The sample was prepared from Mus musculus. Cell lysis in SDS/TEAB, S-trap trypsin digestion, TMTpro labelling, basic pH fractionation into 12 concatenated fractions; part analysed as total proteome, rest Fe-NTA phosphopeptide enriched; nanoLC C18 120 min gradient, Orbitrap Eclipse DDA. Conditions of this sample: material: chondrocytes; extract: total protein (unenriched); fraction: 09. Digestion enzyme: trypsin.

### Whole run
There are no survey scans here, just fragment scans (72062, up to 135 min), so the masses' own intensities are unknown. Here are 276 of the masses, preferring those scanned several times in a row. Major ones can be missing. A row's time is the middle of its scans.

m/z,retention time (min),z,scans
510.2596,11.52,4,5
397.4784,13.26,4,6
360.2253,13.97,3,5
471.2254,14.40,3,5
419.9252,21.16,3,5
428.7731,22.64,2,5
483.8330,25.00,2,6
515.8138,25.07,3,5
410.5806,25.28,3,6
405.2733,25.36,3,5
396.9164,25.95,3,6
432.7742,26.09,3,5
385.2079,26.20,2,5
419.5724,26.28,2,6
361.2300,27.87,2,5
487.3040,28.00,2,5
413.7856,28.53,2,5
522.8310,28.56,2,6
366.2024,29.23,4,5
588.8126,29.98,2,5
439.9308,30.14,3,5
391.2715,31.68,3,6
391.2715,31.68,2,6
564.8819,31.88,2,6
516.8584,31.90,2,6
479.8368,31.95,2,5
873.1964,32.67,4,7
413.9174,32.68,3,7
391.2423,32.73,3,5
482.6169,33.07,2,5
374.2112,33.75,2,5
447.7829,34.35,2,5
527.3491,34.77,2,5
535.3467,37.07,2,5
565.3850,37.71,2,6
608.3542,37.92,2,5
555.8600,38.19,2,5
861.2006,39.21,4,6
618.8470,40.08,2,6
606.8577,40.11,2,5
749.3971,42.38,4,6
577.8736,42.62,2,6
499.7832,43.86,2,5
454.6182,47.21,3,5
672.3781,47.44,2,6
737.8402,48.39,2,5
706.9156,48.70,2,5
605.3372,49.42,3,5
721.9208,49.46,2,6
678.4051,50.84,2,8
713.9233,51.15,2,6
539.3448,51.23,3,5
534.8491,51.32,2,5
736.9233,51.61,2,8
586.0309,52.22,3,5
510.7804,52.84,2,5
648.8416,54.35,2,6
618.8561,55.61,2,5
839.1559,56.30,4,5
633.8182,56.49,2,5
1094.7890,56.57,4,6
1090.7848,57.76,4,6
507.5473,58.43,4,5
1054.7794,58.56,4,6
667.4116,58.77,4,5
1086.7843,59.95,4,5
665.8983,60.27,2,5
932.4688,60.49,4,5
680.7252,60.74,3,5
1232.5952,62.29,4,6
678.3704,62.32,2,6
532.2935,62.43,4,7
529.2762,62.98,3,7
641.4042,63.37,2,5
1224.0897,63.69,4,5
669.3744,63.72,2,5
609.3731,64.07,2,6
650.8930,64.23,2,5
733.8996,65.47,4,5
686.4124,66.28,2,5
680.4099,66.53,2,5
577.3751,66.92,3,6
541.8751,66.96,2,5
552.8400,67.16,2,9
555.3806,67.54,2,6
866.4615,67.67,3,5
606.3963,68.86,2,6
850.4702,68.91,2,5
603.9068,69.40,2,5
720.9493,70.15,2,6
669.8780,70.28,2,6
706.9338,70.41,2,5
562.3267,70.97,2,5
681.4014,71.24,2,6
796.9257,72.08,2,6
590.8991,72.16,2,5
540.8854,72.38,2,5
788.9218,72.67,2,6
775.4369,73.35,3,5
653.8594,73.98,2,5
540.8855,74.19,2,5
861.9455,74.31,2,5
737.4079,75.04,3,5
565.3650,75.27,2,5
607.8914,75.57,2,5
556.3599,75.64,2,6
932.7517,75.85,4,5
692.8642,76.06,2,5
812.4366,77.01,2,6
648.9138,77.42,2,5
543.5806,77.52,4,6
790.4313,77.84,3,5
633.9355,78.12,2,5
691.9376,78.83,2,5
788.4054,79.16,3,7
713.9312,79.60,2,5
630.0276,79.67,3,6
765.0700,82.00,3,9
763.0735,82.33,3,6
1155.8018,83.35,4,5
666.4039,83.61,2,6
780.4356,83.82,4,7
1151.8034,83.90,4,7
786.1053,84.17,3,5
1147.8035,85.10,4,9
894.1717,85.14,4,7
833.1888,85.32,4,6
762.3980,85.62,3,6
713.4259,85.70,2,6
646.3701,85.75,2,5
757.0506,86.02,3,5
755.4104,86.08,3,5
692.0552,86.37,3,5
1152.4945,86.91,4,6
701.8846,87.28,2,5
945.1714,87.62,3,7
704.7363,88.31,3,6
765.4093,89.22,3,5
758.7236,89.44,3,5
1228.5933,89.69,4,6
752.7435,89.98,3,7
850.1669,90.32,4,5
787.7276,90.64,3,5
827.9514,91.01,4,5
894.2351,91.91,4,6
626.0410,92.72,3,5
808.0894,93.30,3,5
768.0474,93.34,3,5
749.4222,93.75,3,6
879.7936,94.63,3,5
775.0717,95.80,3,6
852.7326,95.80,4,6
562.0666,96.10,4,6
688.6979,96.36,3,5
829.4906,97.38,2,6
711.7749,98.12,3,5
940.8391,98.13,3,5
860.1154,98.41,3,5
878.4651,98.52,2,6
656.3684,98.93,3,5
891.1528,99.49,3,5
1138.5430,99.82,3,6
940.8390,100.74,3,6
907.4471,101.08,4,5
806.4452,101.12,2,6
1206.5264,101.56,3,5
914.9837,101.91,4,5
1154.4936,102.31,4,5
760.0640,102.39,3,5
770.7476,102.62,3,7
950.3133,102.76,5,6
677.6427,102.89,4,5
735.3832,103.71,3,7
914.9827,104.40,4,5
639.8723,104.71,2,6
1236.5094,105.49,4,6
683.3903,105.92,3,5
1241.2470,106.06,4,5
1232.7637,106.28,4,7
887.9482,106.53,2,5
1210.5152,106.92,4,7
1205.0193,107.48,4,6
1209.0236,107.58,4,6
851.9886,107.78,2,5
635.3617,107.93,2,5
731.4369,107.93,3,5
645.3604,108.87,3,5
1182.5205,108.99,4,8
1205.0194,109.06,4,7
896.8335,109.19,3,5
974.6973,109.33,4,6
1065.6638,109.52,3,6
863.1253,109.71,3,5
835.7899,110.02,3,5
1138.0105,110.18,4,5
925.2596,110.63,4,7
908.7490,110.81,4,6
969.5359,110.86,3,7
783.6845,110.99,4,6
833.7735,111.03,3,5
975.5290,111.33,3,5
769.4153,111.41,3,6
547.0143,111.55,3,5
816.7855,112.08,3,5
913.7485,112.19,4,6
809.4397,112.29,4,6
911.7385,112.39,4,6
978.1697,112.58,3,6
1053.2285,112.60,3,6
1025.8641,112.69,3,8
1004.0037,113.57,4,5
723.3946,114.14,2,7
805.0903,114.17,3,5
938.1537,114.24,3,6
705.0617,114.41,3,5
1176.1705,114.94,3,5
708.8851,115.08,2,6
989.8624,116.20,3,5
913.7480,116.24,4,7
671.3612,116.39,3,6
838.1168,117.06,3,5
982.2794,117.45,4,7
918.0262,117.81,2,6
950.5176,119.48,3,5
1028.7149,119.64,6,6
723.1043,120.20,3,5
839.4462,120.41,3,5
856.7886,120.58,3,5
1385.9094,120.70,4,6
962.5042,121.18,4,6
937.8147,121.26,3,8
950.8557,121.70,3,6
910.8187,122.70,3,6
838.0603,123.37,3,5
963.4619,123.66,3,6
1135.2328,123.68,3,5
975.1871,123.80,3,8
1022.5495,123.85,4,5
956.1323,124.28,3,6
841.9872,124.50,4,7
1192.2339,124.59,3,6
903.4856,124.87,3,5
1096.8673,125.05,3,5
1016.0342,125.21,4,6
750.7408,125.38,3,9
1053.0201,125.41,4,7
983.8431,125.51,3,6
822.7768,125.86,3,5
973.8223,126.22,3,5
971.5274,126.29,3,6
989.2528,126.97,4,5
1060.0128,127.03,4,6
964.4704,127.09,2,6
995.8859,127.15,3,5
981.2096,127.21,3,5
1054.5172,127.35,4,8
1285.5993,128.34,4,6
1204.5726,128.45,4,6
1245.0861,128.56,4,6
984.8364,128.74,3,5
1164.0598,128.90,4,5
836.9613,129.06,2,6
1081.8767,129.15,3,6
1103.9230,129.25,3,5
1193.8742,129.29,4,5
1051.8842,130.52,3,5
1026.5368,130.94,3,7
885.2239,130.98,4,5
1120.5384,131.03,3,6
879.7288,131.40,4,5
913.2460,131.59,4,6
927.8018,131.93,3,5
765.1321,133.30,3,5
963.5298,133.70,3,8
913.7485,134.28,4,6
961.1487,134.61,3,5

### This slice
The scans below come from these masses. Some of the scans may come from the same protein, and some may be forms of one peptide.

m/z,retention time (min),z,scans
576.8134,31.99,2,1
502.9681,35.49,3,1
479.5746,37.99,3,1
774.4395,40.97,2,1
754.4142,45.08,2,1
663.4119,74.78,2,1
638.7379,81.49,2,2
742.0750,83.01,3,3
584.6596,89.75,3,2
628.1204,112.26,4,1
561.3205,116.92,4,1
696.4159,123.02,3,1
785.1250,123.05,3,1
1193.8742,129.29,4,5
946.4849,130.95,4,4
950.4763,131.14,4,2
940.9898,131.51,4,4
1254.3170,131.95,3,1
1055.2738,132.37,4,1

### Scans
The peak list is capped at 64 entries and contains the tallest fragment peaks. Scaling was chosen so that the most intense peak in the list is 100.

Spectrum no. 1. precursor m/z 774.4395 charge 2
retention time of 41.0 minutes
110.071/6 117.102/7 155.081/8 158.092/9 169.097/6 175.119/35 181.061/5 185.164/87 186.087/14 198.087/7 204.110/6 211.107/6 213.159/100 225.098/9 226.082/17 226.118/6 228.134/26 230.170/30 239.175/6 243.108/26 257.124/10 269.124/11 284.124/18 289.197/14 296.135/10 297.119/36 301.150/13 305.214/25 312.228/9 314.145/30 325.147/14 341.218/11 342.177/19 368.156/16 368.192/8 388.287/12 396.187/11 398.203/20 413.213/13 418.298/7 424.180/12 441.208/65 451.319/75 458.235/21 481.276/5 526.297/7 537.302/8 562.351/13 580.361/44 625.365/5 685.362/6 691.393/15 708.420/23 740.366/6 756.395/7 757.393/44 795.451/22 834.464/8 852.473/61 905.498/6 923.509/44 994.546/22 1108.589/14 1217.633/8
Leading candidate: VLVQNAAGSQEK[TMTpro]
P(correct): 0.99
Competing matches: none in contention
From: Talin-1 (Tln1, P26039)
Peak labels: b(2) at 213.159, a(2) at 185.164, y(1) at 451.319, y(5) at 852.473, y(2) at 580.361, y(6) at 923.509, int. QNA at 314.145, int. VQ at 228.134, int. QN at 243.108, tag ion at 305.214, y(3) at 708.420, y(4) at 795.451, y(7) at 994.546, int. VQN at 342.177, y(3)-NH3 at 691.393, y(8) at 1108.589, int. NA at 186.087, int. VQNA at 413.213, y(2)-H2O at 562.351, int. LVQ at 341.218, int. NAA at 257.124, b(3) at 312.228, int. NA-CO at 158.092, y(5)-H2O at 834.464, b(5)-NH3 at 537.302, y(6)-H2O at 905.498, b(6) at 625.365

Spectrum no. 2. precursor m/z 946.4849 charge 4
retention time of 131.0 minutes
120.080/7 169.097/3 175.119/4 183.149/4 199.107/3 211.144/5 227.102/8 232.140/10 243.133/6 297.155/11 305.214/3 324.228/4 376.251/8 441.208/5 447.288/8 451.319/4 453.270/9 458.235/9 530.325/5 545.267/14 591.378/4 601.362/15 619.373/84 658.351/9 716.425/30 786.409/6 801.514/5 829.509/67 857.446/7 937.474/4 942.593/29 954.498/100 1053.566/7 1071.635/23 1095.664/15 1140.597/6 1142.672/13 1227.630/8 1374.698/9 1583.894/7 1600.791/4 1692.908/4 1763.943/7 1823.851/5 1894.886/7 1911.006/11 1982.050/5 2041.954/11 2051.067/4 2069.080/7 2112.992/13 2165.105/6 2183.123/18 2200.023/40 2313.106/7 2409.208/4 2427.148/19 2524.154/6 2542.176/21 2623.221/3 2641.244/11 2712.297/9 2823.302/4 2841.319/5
Leading candidate: no confident match

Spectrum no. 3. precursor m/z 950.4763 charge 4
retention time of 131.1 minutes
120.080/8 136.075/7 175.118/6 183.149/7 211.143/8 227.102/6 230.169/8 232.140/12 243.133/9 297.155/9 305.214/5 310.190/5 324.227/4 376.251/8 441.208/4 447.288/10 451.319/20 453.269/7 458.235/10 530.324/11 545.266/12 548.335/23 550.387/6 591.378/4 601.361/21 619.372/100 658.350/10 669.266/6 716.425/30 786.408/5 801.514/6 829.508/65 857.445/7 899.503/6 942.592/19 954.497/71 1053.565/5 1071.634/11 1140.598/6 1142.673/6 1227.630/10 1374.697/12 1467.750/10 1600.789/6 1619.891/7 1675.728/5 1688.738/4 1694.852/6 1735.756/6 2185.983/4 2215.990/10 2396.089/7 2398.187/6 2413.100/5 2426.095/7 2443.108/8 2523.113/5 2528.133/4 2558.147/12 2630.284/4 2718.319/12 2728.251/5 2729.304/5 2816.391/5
Leading candidate: [TMTpro]-AATAPLLEAVDNLSAFASNPEFSSVPAQISPEGR + a calcium ion in place of two protons (+37.947 Da) (site open)
P(correct): 0.90
Competing matches: none in contention
From: Talin-1 (Tln1, P26039)
Peak labels: b(4) at 619.372, y(9) at 954.497, b(6) at 829.508, b(5) at 716.425, b(3) at 548.335, b(4)-H2O at 601.361, b(7) at 942.592, y(13) at 1374.697, y(5) at 545.266, y(24) at 2558.147, y(2) at 232.140, b(3)-H2O at 530.324, b(8) at 1071.634, y(4) at 458.235, y(21) at 2215.990, y(6) at 658.350, y(12) at 1227.630, b(2) at 447.288, int. PAQ at 297.155, int. LE at 243.133, y(23) at 2443.108, b(1) at 376.251, imm(F) at 120.080, int. PL at 211.143, int. PLLE at 453.269, y(8) at 857.445, y(23)-NH3 at 2426.095, int. PL-CO at 183.149, a(6) at 801.514, y(1) at 175.118, y(16)-NH3 at 1735.756, y(11) at 1140.598, b(9) at 1142.673, int. PE at 227.102, tag ion at 305.214, b(24)-NH3 at 2729.304, y(7) at 786.408, y(10) at 1053.565, y(26) at 2728.251, int. PLL at 324.227, y(4)-NH3 at 441.208, a(4) at 591.378

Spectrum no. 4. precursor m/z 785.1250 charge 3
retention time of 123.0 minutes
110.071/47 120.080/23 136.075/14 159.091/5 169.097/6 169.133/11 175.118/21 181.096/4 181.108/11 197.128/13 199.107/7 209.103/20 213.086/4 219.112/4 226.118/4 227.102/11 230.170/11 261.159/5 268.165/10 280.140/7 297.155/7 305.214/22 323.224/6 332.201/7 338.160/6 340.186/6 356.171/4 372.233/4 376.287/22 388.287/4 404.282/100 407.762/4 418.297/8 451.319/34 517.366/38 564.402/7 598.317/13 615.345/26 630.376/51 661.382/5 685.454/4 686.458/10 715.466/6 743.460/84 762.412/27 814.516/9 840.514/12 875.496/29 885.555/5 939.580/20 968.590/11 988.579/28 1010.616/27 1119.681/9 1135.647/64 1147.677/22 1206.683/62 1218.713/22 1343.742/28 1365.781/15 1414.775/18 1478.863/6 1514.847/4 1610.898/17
Leading candidate: [TMTpro]-VPELPVAHAFLLFPTIER
P(correct): 0.99
Competing matches: none in contention
From: Lipid droplet-associated hydrolase (Ldah, A0AAR0Q0P9)
Peak labels: b(1) at 404.282, b(4) at 743.460, y(9) at 1135.647, y(10) at 1206.683, b(3) at 630.376, imm(H) at 110.071, y(7) at 875.496, y(8) at 988.579, y(11) at 1343.742, y(6) at 762.412, b(7) at 1010.616, y(5) at 615.345, imm(F) at 120.080, tag ion at 305.214, b(9) at 1218.713, b(8) at 1147.677, a(1) at 376.287, y(1) at 175.118, int. AH at 209.103, b(6) at 939.580, y(12) at 1414.775, y(14) at 1610.898, b(10) at 1365.781, int. PV at 197.128, y(5)-NH3 at 598.317, b(5) at 840.514, int. AH-CO at 181.108, int. PV-CO at 169.133, int. PE at 227.102, int. PVA at 268.165, a(8) at 1119.681, int. PT at 199.107, int. AHA at 280.140, b(11) at 1478.863, a(4) at 715.466, int. PEL at 340.186, int. FL at 261.159, int. AF at 219.112, int. PT-H2O at 181.096, int. HAF at 356.171

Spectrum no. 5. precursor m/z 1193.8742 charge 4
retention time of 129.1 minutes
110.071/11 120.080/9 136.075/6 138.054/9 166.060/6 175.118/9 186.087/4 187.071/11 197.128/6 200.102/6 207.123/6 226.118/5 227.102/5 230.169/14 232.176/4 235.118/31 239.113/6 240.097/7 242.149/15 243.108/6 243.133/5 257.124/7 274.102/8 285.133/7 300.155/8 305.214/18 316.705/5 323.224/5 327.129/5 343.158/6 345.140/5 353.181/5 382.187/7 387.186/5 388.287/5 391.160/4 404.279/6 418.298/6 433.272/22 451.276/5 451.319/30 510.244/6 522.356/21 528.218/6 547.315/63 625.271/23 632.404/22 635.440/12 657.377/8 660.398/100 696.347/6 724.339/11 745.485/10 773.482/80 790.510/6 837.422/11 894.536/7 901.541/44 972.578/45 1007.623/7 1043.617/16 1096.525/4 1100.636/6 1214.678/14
Leading candidate: [TMTpro]-QNLLQAAGNVGQASGELLQQIGESDTDPHFQDVLMQLAK[TMTpro]
P(correct): 0.90
Competing matches: none in contention
From: Talin-1 (Tln1, P26039)
Peak labels: b(3) at 660.398, b(4) at 773.482, b(2) at 547.315, b(6) at 972.578, b(5) at 901.541, int. PH at 235.118, y(1) at 451.319, int. PHFQD at 625.271, b(1) at 433.272, a(3) at 632.404, y(2) at 522.356, tag ion at 305.214, b(7) at 1043.617, int. LQ at 242.149, b(9) at 1214.678, y(3) at 635.440, imm(H) at 110.071, int. PHFQDV at 724.339, int. GE at 187.071, y(4)-H2O at 745.485, imm(F) at 120.080, int. SGE at 274.102, int. GEL at 300.155, int. PHF at 382.187, int. HF at 285.133, y(5) at 894.536, int. QQ at 257.124, y(6) at 1007.623, b(8) at 1100.636, int. PH-CO at 207.123, int. QA at 200.102, int. QDV at 343.158, int. AGN at 243.108, int. HFQD at 528.218, int. PHFQ at 510.244, int. EL at 243.133, int. ASGE at 345.140, int. SGEL at 387.186, int. FQD at 391.160, int. GQ at 186.087

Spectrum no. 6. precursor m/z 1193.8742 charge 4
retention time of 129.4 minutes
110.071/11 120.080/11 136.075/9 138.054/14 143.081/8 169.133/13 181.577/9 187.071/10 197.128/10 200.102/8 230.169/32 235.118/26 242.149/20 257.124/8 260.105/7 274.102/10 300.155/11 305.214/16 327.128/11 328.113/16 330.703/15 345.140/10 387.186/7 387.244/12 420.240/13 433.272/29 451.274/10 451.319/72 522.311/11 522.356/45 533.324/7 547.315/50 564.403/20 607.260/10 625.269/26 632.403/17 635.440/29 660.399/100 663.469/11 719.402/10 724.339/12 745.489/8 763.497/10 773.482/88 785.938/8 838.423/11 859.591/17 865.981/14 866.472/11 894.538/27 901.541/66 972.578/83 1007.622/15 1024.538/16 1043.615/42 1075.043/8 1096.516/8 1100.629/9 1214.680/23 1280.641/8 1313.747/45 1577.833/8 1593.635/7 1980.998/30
The same precursor as scan 5 and at about the same time. The peaks in common include scan 5's b(7), b(8), b(9), y(1), y(2), y(3), y(5) and y(6).
Leading candidate: [TMTpro]-QNLLQAAGNVGQASGELLQQIGESDTDPHFQDVLMQLAK[TMTpro]
P(correct): 0.90
Competing matches: none in contention
From: Talin-1 (Tln1, P26039)
Peak labels: b(3) at 660.399, b(4) at 773.482, b(6) at 972.578, y(1) at 451.319, b(5) at 901.541, b(2) at 547.315, b(10) at 1313.747, y(2) at 522.356, b(7) at 1043.615, y(3) at 635.440, b(1) at 433.272, y(5) at 894.538, int. PH at 235.118, int. PHFQD at 625.269, b(9) at 1214.680, int. LQ at 242.149, a(3) at 632.403, tag ion at 305.214, y(6) at 1007.622, y(12) 2+ at 865.981, int. PHFQDV at 724.339, int. GEL at 300.155, imm(H) at 110.071, imm(F) at 120.080, int. SGE at 274.102, int. ASGE at 345.140, int. GE at 187.071, y(4) at 763.497, b(8) at 1100.629, int. QQ at 257.124, int. QA at 200.102, y(16) 2+ at 1075.043, y(4)-H2O at 745.489, int. AA at 143.081, int. MQ at 260.105, int. SGEL at 387.186

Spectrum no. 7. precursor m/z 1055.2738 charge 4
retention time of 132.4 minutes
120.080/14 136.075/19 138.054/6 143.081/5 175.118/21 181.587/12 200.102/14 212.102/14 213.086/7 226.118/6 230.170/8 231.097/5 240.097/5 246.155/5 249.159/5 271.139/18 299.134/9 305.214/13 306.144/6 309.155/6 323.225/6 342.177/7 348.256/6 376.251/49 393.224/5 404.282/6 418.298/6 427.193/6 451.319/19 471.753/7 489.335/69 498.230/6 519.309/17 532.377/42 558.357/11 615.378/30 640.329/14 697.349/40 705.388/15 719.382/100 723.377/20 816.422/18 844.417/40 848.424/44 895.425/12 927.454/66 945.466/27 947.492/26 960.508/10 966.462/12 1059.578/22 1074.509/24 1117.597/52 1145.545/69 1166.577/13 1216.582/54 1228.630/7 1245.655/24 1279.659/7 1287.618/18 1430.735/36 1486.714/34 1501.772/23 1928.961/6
Leading candidate: [TMTpro]-ALC[Trioxidation]GFTEAAAQAAYLVGVSDPNSQAGQQGLVEPTQFAR
P(correct): 0.90
Competing matches: none in contention
From: Talin-1 (Tln1, P26039)
Peak labels: y(6) at 719.382, b(8) at 1145.545, b(2) at 489.335, b(6)-H2O at 927.454, b(9) at 1216.582, y(10) at 1117.597, b(1) at 376.251, y(7) at 848.424, b(5) at 844.417, b(4) at 697.349, y(13) at 1430.735, b(12) at 1486.714, b(6) at 945.466, y(8) at 947.492, b(7) at 1074.509, y(11) at 1245.655, y(14) at 1501.772, y(1) at 175.118, imm(Y) at 136.075, int. AAQ at 271.139, a(5) at 816.422, b(10) at 1287.618, imm(F) at 120.080, int. PN at 212.102, b(3) at 640.329, int. AQ at 200.102, tag ion at 305.214, int. PNS at 299.134, y(11)-NH3 at 1228.630, int. AAAQ at 342.177, int. DP at 213.086, int. PNSQ at 427.193, int. PNSQA at 498.230, a(1) at 348.256, int. GFT at 306.144, y(2) at 246.155, y(3) at 393.224, int. TE at 231.097, int. AA at 143.081

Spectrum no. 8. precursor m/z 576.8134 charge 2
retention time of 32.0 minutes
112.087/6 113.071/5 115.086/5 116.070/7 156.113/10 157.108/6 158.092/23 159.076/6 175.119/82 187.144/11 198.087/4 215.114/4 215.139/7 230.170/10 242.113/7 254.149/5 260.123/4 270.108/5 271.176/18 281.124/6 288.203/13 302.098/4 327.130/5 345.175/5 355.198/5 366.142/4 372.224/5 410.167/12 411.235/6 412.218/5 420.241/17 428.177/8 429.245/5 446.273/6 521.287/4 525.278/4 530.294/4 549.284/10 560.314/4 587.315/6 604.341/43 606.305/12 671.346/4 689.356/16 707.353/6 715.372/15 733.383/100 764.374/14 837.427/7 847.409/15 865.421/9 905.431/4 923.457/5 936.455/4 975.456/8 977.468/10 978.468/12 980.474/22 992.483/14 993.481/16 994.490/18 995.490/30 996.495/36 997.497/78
Leading candidate: [TMTpro]-DEGTGTLR
P(correct): 0.99
Competing matches: none in contention
From: Talin-1 (Tln1, P26039)
Peak labels: y(7) at 733.383, y(1) at 175.119, y(6) at 604.341, y(1)-NH3 at 158.092, y(2)-NH3 at 271.176, b(1) at 420.241, y(7)-H2O at 715.372, b(6)-H2O at 847.409, b(5) at 764.374, y(2) at 288.203, b(3) at 606.305, int. TL-CO at 187.144, b(2) at 549.284, b(6) at 865.421, int. TGT-H2O at 242.113, a(6) at 837.427, int. TL at 215.139, int. GT at 159.076, b(4) at 707.353, imm(R-NH3) at 112.087, y(1)-H2O at 157.108, y(4) at 446.273, y(6)-NH3 at 587.315, y(4)-NH3 at 429.245, y(3)-NH3 at 372.224, a(2) at 521.287, int. TGT at 260.123, y(5)-NH3 at 530.294

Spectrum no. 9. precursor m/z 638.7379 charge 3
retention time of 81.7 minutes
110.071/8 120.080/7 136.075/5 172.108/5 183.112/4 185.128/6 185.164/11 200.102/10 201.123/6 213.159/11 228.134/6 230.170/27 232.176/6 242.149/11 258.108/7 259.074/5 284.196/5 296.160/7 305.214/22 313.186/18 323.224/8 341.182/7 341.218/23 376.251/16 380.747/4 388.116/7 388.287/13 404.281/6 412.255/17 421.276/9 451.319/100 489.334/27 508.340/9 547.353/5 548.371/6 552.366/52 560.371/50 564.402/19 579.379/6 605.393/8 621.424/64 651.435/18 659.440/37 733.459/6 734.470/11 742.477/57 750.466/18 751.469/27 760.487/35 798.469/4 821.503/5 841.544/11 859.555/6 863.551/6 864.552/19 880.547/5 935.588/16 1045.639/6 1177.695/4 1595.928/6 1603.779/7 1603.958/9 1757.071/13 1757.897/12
Leading candidate: [TMTpro]-K[TMTpro]GIWLEAGK[TMTpro]
P(correct): 0.85
Competing matches: none in contention
From: Talin-1 (Tln1, P26039)
Peak labels: y(1) at 451.319, tag ion at 305.214, y(2) at 508.340, y(3) at 579.379, y(5) at 821.503, b(4) 2+ at 547.353, y(8) at 1177.695

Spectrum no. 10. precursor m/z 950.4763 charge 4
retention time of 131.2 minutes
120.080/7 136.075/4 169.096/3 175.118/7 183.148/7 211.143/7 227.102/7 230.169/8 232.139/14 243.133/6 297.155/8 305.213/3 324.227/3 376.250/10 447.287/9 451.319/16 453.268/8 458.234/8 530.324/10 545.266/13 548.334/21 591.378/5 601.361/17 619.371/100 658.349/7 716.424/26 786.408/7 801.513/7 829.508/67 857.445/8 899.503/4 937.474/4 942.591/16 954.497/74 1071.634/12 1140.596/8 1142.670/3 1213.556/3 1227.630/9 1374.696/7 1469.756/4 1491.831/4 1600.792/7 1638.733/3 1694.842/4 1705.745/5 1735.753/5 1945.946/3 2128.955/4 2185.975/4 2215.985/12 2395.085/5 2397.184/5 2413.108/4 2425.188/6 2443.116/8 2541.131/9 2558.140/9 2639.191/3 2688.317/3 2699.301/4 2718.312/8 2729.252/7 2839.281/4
Same precursor as scan 3 and at about the same time. The peaks in common include that scan's y(8), y(9), y(11), y(12), y(13), y(21), y(23) and y(24).
Leading candidate: [TMTpro]-AATAPLLEAVDNLSAFASNPEFSSVPAQISPEGR, carrying a calcium ion in place of two protons (+37.947 Da) at an undetermined site
P(correct): 0.90
Competing matches: none in contention
From: Talin-1 (Tln1, P26039)
Peak labels: b(4) at 619.371, y(9) at 954.497, b(6) at 829.508, b(5) at 716.424, b(3) at 548.334, b(4)-H2O at 601.361, b(7) at 942.591, y(2) at 232.139, y(5) at 545.266, b(8) at 1071.634, y(21) at 2215.985, b(3)-H2O at 530.324, b(1) at 376.250, b(2) at 447.287, y(12) at 1227.630, y(24) at 2558.140, y(24)-NH3 at 2541.131, y(4) at 458.234, y(11) at 1140.596, int. PLLE at 453.268, y(23) at 2443.116, int. PAQ at 297.155, y(8) at 857.445, int. PL-CO at 183.148, a(6) at 801.513, y(13) at 1374.696, imm(F) at 120.080, y(1) at 175.118, y(6) at 658.349, int. PL at 211.143, int. PE at 227.102, y(7) at 786.408, int. LE at 243.133, b(21) at 2425.188, y(16)-NH3 at 1735.753, a(4) at 591.378, a(21) at 2397.184, y(20) at 2128.955, y(27)-H2O at 2839.281, y(9)-NH3 at 937.474, tag ion at 305.213, b(9) at 1142.670, int. AP at 169.096, int. PLL at 324.227, y(25)-H2O at 2639.191, y(23)-NH3 2+ at 1213.556, y(15) at 1638.733

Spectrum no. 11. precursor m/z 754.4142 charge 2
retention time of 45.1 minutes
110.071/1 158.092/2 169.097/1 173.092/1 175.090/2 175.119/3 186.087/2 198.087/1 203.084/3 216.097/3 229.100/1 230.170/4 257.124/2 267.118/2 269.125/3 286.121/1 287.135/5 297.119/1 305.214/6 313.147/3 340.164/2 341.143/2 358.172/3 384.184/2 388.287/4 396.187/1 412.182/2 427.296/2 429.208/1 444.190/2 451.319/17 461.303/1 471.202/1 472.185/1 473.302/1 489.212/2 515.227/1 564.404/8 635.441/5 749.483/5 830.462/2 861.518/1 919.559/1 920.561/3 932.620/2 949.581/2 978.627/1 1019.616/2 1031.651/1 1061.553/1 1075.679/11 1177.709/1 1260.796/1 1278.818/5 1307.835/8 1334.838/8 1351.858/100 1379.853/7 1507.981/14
Leading candidate: MATNAAAQNAIK[TMTpro]
P(correct): 0.99
Competing matches: none in contention
From: Talin-1 (Tln1, P26039)
Peak labels: y(1) at 451.319, y(2) at 564.404, tag ion at 305.214, y(3) at 635.441, y(4) at 749.483, b(2) at 203.084, a(2) at 175.090, b(5) at 489.212, y(7) at 1019.616, b(5)-NH3 at 472.185, b(3)-H2O at 286.121, b(5)-H2O at 471.202

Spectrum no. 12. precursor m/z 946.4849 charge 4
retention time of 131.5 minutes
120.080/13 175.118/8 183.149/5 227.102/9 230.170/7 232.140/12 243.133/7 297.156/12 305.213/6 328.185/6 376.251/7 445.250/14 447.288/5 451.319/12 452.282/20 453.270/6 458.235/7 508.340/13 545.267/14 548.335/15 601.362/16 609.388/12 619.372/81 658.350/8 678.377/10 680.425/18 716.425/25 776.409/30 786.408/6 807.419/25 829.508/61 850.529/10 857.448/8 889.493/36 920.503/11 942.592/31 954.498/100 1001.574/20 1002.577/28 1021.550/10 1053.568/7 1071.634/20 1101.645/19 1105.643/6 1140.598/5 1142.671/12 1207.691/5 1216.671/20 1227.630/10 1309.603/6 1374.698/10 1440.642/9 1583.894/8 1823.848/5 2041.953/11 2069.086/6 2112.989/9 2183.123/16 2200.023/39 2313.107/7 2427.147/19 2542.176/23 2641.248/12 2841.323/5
Leading candidate: no confident match

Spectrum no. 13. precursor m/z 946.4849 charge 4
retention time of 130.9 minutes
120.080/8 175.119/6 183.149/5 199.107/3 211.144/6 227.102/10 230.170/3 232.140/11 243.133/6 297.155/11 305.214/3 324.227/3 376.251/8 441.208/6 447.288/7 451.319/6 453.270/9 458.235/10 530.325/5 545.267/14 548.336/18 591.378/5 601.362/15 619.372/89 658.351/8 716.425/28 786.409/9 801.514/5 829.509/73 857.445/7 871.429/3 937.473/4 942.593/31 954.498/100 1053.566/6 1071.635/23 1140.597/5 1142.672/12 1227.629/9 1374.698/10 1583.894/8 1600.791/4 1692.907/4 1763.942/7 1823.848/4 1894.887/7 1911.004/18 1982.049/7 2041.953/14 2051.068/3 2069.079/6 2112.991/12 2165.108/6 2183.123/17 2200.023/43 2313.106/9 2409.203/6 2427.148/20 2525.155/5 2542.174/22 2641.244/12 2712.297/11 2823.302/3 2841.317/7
Leading candidate: no confident match

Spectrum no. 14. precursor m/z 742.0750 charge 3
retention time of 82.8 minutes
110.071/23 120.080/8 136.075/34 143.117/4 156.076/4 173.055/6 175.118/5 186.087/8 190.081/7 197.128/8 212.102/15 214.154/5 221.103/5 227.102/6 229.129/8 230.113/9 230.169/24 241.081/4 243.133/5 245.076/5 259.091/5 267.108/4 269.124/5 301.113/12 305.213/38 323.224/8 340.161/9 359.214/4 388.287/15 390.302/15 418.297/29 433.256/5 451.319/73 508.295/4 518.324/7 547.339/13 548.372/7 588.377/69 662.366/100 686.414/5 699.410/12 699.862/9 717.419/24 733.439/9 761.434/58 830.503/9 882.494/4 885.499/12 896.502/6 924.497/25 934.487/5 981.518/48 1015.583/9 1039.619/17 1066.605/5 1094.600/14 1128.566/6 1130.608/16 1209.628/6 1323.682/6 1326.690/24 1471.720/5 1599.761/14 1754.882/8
Leading candidate: [TMTpro]-IEDVYGLN[Deamidated]GQIEHK[TMTpro]
P(correct): 0.99
Competing matches: none in contention
From: Lipid droplet-associated hydrolase (Ldah, A0AAR0Q0P9)
Peak labels: b(3) at 662.366, y(1) at 451.319, y(2) at 588.377, b(4) at 761.434, b(6) at 981.518, tag ion at 305.213, imm(Y) at 136.075, b(1) at 418.297, b(5) at 924.497, y(3) at 717.419, imm(H) at 110.071, y(7) at 1130.608, a(1) at 390.302, b(7) at 1094.600, b(2) at 547.339, y(3)-H2O at 699.410, int. N[Deamidated]GQ at 301.113, y(4) at 830.503, y(6) at 1015.583, a(4) at 733.439, int. GQ at 186.087, int. N[Deamidated]G at 173.055, b(8) at 1209.628, a(5) at 896.502, a(7) at 1066.605, int. IE at 243.133, int. ED at 245.076, y(6) 2+ at 508.295, int. EH at 267.108, y(3) 2+ at 359.214

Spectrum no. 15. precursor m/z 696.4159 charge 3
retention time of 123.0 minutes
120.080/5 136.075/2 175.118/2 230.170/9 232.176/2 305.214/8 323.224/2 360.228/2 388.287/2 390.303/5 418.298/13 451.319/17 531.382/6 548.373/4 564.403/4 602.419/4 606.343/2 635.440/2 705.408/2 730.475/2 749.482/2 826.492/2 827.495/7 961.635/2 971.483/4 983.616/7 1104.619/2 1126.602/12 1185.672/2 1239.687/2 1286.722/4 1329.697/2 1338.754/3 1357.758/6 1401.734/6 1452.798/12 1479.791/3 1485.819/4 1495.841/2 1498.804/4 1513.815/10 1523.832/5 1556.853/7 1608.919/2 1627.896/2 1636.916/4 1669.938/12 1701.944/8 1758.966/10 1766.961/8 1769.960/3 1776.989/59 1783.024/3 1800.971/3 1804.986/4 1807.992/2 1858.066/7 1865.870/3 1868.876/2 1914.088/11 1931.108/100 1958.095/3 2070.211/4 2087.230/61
Leading candidate: [TMTpro]-ILAQATSDLVNAIK[TMTpro] with a sodium ion in place of a proton (+21.982 Da); the site is not settled
P(correct): 0.90
Competing matches: none in contention
From: Talin-1 (Tln1, P26039)
Peak labels: precursor at 2087.230, y(1) at 451.319, b(1) at 418.298, y(13) at 1669.938, b(11) at 1452.798, b(8) at 1126.602, tag ion at 305.214, y(12) at 1556.853, b(2) at 531.382, y(10) at 1357.758, a(1) at 390.303, b(12) at 1523.832, y(11) at 1485.819, b(3) at 602.419, y(9) at 1286.722, b(13) at 1636.916, y(2) at 564.403, b(10) at 1338.754, y(4) at 749.482, a(12) at 1495.841, b(9) at 1239.687, b(4) at 730.475, a(13) at 1608.919, y(6) at 961.635, y(3) at 635.440, y(8) at 1185.672

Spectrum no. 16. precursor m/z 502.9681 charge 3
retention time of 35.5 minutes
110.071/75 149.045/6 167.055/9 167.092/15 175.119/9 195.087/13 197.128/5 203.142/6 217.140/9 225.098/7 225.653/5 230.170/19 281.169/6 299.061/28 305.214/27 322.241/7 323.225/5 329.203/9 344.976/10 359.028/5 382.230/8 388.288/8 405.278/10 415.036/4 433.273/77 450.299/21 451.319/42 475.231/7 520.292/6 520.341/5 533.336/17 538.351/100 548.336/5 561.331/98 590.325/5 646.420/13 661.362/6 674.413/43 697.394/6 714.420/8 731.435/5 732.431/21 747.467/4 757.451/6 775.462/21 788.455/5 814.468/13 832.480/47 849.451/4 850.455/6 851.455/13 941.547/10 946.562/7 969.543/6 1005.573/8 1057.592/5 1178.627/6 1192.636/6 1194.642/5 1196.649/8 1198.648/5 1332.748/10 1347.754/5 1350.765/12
Leading candidate: [TMTpro]-QQLTGHSK[TMTpro]
P(correct): 0.99
Competing matches: none in contention
From: Talin-1 (Tln1, P26039)
Peak labels: y(2) at 538.351, b(2) at 561.331, b(1) at 433.273, imm(H) at 110.071, b(5) at 832.480, b(3) at 674.413, y(1) at 451.319, tag ion at 305.214, b(4) at 775.462, y(4) at 732.431, a(2) at 533.336, int. GH-CO at 167.092, a(3) at 646.420, int. GH at 195.087, b(5)-H2O at 814.468, a(6) at 941.547, a(1) at 405.278, y(3)-H2O 2+ at 329.203, y(4)-H2O at 714.420, y(6) at 946.562, int. HS at 225.098, b(6) at 969.543, b(4)-H2O at 757.451, y(7)-NH3 at 1057.592, y(2)-H2O at 520.341, a(4) at 747.467

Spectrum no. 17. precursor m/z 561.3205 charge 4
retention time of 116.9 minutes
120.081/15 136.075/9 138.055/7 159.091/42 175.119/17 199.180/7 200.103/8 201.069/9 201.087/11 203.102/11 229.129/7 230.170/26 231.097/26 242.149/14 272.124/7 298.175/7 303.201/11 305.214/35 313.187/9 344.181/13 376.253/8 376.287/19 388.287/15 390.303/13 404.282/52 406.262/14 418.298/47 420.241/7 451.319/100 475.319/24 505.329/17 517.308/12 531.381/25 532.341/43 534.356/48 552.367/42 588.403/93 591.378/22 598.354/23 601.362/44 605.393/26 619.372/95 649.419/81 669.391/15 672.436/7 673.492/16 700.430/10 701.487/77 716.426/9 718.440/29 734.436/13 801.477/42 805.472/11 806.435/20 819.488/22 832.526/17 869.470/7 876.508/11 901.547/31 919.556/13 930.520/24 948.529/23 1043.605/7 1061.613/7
Leading candidate: [TMTpro]-VAGSVTELIQAAEAM[Oxidation]K[TMTpro]
P(correct): 0.99
Competing matches: none in contention
From: Talin-1 (Tln1, P26039)
Peak labels: y(1) at 451.319, b(4) at 619.372, b(1) at 404.282, y(2)-CH4SO at 534.356, b(4)-H2O at 601.362, b(3) at 532.341, b(6)-H2O at 801.477, tag ion at 305.214, b(5) at 718.440, y(3)-CH4SO at 605.393, b(7)-H2O at 930.520, b(2) at 475.319, b(7) at 948.529, y(2) at 598.354, b(6) at 819.488, a(4) at 591.378, a(1) at 376.287, y(3) at 669.391, int. TEL at 344.181, y(4)-CH4SO at 734.436, y(5)-CH4SO at 805.472, y(6)-CH4SO at 876.508, b(5)-H2O at 700.430, int. IQA at 313.187, b(8) at 1061.613, y(5) at 869.470, b(8)-H2O at 1043.605, int. AAE at 272.124

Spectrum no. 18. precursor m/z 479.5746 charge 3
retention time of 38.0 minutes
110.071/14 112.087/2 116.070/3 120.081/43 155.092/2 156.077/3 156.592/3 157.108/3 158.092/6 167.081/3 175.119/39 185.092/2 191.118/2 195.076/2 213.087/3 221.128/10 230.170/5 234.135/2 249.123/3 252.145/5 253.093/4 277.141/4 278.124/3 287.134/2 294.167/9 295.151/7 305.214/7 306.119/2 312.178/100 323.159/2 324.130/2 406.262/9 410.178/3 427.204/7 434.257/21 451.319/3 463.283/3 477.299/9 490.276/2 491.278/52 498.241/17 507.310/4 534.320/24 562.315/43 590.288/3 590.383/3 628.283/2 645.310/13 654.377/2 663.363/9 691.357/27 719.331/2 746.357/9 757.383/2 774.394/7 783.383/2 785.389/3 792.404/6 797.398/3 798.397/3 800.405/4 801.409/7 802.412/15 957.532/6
Leading candidate: [TMTpro]-EGAETFADHR
P(correct): 0.99
Competing matches: none in contention
From: Talin-1 (Tln1, P26039)
Peak labels: y(2) at 312.178, b(2) at 491.278, b(3) at 562.315, imm(F) at 120.081, y(1) at 175.119, b(4) at 691.357, a(3) at 534.320, b(1) at 434.257, y(4) at 498.241, imm(H) at 110.071, y(5) at 645.310, int. TF-CO at 221.128, a(1) at 406.262, y(6) at 746.357, a(4) at 663.363, y(2)-H2O at 294.167, y(2)-NH3 at 295.151, tag ion at 305.214, y(3) at 427.204, b(5)-H2O at 774.394, b(5) at 792.404, y(1)-NH3 at 158.092, int. DH at 253.093, y(3)-NH3 at 410.178, a(2) at 463.283, y(1)-H2O at 157.108, y(2) 2+ at 156.592, int. TF at 249.123, int. ADH at 324.130, imm(R-NH3) at 112.087, y(5) 2+ at 323.159, y(5)-NH3 at 628.283

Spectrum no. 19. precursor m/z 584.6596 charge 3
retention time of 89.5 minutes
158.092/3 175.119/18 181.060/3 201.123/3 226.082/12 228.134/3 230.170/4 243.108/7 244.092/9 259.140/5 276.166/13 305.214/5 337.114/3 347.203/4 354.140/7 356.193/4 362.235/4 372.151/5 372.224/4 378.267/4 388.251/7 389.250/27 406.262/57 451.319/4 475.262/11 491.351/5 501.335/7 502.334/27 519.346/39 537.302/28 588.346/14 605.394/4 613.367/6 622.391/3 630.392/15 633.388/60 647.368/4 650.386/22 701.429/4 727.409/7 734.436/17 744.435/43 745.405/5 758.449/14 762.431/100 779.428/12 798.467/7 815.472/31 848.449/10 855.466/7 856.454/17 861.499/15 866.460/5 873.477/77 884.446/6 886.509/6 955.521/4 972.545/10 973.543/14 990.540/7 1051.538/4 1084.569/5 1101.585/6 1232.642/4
Leading candidate: [TMTpro]-TMLESAGGLIQTAR
P(correct): 0.95
Competing matches: none in contention
From: Talin-1 (Tln1, P26039)
Peak labels: b(1) at 406.262, y(8) at 815.472, b(2) at 537.302, b(3) at 650.386, y(1) at 175.119, y(5) at 588.346, y(7) at 758.449, y(10) at 973.543, b(4) at 779.428, y(4) at 475.262, b(5)-H2O at 848.449, y(9) at 886.509, tag ion at 305.214, b(5) at 866.460, y(11)-H2O at 1084.569, b(8) at 1051.538, y(3) at 347.203, a(1) at 378.267, y(6) at 701.429, int. GGL at 228.134, a(3) at 622.391, y(1)-NH3 at 158.092

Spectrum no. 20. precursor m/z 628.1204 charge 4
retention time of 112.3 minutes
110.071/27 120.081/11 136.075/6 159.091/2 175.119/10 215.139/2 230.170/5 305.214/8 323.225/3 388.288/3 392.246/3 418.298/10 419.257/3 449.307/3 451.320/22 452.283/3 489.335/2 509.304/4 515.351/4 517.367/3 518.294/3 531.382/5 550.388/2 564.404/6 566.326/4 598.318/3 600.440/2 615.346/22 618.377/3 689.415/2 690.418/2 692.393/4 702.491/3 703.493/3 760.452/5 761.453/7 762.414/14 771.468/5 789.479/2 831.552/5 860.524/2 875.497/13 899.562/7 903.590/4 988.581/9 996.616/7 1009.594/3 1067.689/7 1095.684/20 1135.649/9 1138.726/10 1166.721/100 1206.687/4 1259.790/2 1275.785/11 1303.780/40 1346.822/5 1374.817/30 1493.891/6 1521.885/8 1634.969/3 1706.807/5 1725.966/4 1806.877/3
Compared with scan 4, the neutral mass is about 156.10 Da heavier. Recurring here: that scan's y(1), y(5), y(6), y(7), y(8), y(9) and y(10). Shifted by that mass: that scan's b(4) to 899.562 (b(5) here), b(5) to 996.616 (b(6) here), b(6) to 1095.684 (b(7) here), b(7) to 1166.721 (b(8) here), b(8) to 1303.780 (b(9) here).
Leading candidate: [TMTpro]-RVPELPVAHAFLLFPTIER
P(correct): 0.99
Competing matches: none in contention
From: Lipid droplet-associated hydrolase (Ldah, A0AAR0Q0P9)
Peak labels: b(8) at 1166.721, b(9) at 1303.780, b(10) at 1374.817, imm(H) at 110.071, y(5) at 615.346, b(7) at 1095.684, y(6) at 762.414, y(7) at 875.497, imm(F) at 120.081, a(9) at 1275.785, a(8) at 1138.726, y(1) at 175.119, y(8) at 988.581, y(9) at 1135.649, b(11) at 1521.885, tag ion at 305.214, b(5) at 899.562, b(6) at 996.616, a(7) at 1067.689, b(11) 2+ at 761.453, a(11) at 1493.891, a(10) at 1346.822, y(10) at 1206.687, y(4) at 518.294, y(5)-NH3 at 598.318, b(12) at 1634.969, int. TI at 215.139

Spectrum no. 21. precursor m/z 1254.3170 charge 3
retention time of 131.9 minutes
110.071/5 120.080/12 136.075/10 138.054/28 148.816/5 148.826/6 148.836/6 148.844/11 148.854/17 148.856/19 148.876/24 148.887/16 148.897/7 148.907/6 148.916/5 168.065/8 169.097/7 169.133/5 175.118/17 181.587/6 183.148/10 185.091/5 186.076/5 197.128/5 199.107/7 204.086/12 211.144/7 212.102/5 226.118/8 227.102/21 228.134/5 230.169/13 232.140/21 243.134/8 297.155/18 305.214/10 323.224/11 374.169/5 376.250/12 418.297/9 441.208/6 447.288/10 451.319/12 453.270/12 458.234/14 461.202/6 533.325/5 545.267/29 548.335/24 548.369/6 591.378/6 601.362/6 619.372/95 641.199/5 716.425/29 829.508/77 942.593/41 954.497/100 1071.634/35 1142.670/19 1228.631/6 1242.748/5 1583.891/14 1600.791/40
Compared with scan 3, the neutral mass is about 37.95 Da lighter. The peaks in common include scan 3's b(7), b(8), b(9), y(1), y(2), y(4), y(5) and y(9).
Leading candidate: [TMTpro]-AATAPLLEAVDNLSAFASNPEFSSVPAQISPEGR
P(correct): 0.90
Competing matches: none in contention
From: Talin-1 (Tln1, P26039)
Peak labels: y(9) at 954.497, b(4) at 619.372, b(6) at 829.508, b(7) at 942.593, y(15) at 1600.791, b(8) at 1071.634, y(5) at 545.267, b(5) at 716.425, b(3) at 548.335, int. PE at 227.102, y(2) at 232.140, b(9) at 1142.670, int. PAQ at 297.155, y(1) at 175.118, b(13) at 1583.891, y(4) at 458.234, int. PLLE at 453.270, b(1) at 376.250, imm(F) at 120.080, b(2) at 447.288, tag ion at 305.214, int. PL-CO at 183.148, int. LE at 243.134, int. AP at 169.097, int. PE-CO at 199.107, int. PL at 211.144, b(4)-H2O at 601.362, a(4) at 591.378, y(4)-NH3 at 441.208, int. PEFS at 461.202, int. PEF at 374.169, int. NP at 212.102, int. NL at 228.134, int. SP at 185.091, int. VP at 197.128, int. VP-CO at 169.133

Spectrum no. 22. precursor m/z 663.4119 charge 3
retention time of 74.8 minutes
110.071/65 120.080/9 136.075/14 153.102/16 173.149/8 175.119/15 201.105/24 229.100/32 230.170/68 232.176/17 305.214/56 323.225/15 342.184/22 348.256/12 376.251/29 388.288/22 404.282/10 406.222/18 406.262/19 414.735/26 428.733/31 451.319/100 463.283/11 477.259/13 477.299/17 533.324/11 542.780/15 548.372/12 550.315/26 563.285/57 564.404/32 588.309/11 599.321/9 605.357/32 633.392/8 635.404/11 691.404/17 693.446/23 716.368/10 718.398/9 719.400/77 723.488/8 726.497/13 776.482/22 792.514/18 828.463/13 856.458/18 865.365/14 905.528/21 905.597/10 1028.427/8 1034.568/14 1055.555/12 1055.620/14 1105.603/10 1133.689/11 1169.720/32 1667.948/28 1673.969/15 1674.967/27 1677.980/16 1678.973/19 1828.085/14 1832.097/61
Leading candidate: [TMTpro]-ASSLIEEAK[TMTpro]K[TMTpro]
P(correct): 0.99
Competing matches: none in contention
From: Talin-1 (Tln1, P26039)
Peak labels: y(1) at 451.319, tag ion at 305.214, b(1) at 376.251, b(3) at 550.315, b(5) at 776.482, b(6) at 905.528, b(7) at 1034.568, a(1) at 348.256, b(2) at 463.283, b(8) at 1105.603
Probably mixed in: [TMTpro]-TAQNHPMLVELK[TMTpro] (3+, m/z 663.72): b(2) at 477.299, y(2) at 564.404, b(3) at 605.357, y(3) at 693.446, b(4) at 719.400, y(4) at 792.514, b(5) at 856.458, y(5) at 905.597, y(7) at 1133.689

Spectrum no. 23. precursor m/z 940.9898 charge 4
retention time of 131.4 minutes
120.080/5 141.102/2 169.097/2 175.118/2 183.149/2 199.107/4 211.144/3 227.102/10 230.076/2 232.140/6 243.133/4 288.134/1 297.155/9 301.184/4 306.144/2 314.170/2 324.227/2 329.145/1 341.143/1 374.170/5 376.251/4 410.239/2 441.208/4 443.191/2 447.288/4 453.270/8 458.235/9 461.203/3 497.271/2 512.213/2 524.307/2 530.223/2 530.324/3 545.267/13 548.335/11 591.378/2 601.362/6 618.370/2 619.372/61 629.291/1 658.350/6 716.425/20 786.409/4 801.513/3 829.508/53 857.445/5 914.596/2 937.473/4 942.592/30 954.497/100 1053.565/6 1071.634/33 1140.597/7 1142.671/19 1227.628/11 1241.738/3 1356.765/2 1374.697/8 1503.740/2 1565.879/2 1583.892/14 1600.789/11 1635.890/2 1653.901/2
The same neutral mass as scan 21, at another charge. The peaks in common include that scan's b(9), b(13), y(1), y(2), y(4), y(5), y(9) and y(15).
Leading candidate: [TMTpro]-AATAPLLEAVDNLSAFASNPEFSSVPAQISPEGR
P(correct): 0.99
Competing matches: none in contention
From: Talin-1 (Tln1, P26039)
Peak labels: y(9) at 954.497, b(4) at 619.372, b(6) at 829.508, b(8) at 1071.634, b(7) at 942.592, b(5) at 716.425, b(9) at 1142.671, b(13) at 1583.892, y(5) at 545.267, y(15) at 1600.789, y(12) at 1227.628, b(3) at 548.335, int. PE at 227.102, int. PAQ at 297.155, y(4) at 458.235, y(13) at 1374.697, int. PLLE at 453.270, y(11) at 1140.597, y(6) at 658.350, y(10) at 1053.565, b(4)-H2O at 601.362, y(2) at 232.140, imm(F) at 120.080, y(8) at 857.445, int. PEF at 374.170, int. LE at 243.133, b(1) at 376.251, b(2) at 447.288, y(7) at 786.409, y(9)-NH3 at 937.473, int. PE-CO at 199.107, y(4)-NH3 at 441.208, b(10) at 1241.738, a(6) at 801.513, int. PL at 211.144, b(3)-H2O at 530.324, int. PEFS at 461.203, int. PLLEA at 524.307, int. PLL at 324.227, b(11) at 1356.765, int. LEA at 314.170, int. PAQI at 410.239, int. PL-CO at 183.149, b(13)-H2O at 1565.879, y(1) at 175.118, b(14)-NH3 at 1653.901, int. AP-CO at 141.102, int. DN at 230.076, a(4) at 591.378, int. AP at 169.097, int. PAQIS at 497.271, a(7) at 914.596, y(14) at 1503.740, int. SAF at 306.144, int. SAF-H2O at 288.134, int. VDN at 329.145, int. NPE at 341.143

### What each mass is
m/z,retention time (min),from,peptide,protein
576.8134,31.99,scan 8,[TMTpro]-DEGTGTLR,Tln1
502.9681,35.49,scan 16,[TMTpro]-QQLTGHSK[TMTpro],Tln1
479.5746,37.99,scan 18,[TMTpro]-EGAETFADHR,Tln1
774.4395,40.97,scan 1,VLVQNAAGSQEK[TMTpro],Tln1
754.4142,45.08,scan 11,MATNAAAQNAIK[TMTpro],Tln1
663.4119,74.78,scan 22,[TMTpro]-ASSLIEEAK[TMTpro]K[TMTpro],Tln1
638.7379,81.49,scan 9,[TMTpro]-K[TMTpro]GIWLEAGK[TMTpro],Tln1
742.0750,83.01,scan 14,[TMTpro]-IEDVYGLN[Deamidated]GQIEHK[TMTpro],Ldah
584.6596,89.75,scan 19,[TMTpro]-TMLESAGGLIQTAR,Tln1
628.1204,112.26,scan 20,[TMTpro]-RVPELPVAHAFLLFPTIER,Ldah
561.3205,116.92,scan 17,[TMTpro]-VAGSVTELIQAAEAM[Oxidation]K[TMTpro],Tln1
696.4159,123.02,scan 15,[TMTpro]-ILAQATSDLVNAIK[TMTpro] with a sodium ion in place of a proton (+21.982 Da); the site is not settled,Tln1
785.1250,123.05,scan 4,[TMTpro]-VPELPVAHAFLLFPTIER,Ldah
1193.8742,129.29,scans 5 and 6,[TMTpro]-QNLLQAAGNVGQASGELLQQIGESDTDPHFQDVLMQLAK[TMTpro],Tln1
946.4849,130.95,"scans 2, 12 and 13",unlabelled,-
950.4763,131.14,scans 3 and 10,[TMTpro]-AATAPLLEAVDNLSAFASNPEFSSVPAQISPEGR + a calcium ion in place of two protons (+37.947 Da) (site open),Tln1
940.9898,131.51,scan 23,[TMTpro]-AATAPLLEAVDNLSAFASNPEFSSVPAQISPEGR,Tln1
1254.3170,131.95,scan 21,[TMTpro]-AATAPLLEAVDNLSAFASNPEFSSVPAQISPEGR,Tln1
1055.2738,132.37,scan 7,[TMTpro]-ALC[Trioxidation]GFTEAAAQAAYLVGVSDPNSQAGQQGLVEPTQFAR,Tln1

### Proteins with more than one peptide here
- Scans 1, 3, 5, 6, 7, 8, 9, 10, 11, 15, 16, 17, 18, 19, 21, 22 and 23: 13 peptides of Talin-1 (Tln1, P26039). These scans cover residues 58-66, 139-146, 635-673, 828-841, 899-910, 1162-1171, 1432-1469, 1560-1593, 1605-1618, 2007-2016, 2032-2043, 2267-2274 and 2276-2291 of its 2541 residues.
- Scans 4, 14 and 20: 3 peptides of Lipid droplet-associated hydrolase (Ldah, A0AAR0Q0P9). These scans cover residues 107-120 and 152-170 of its 326 residues.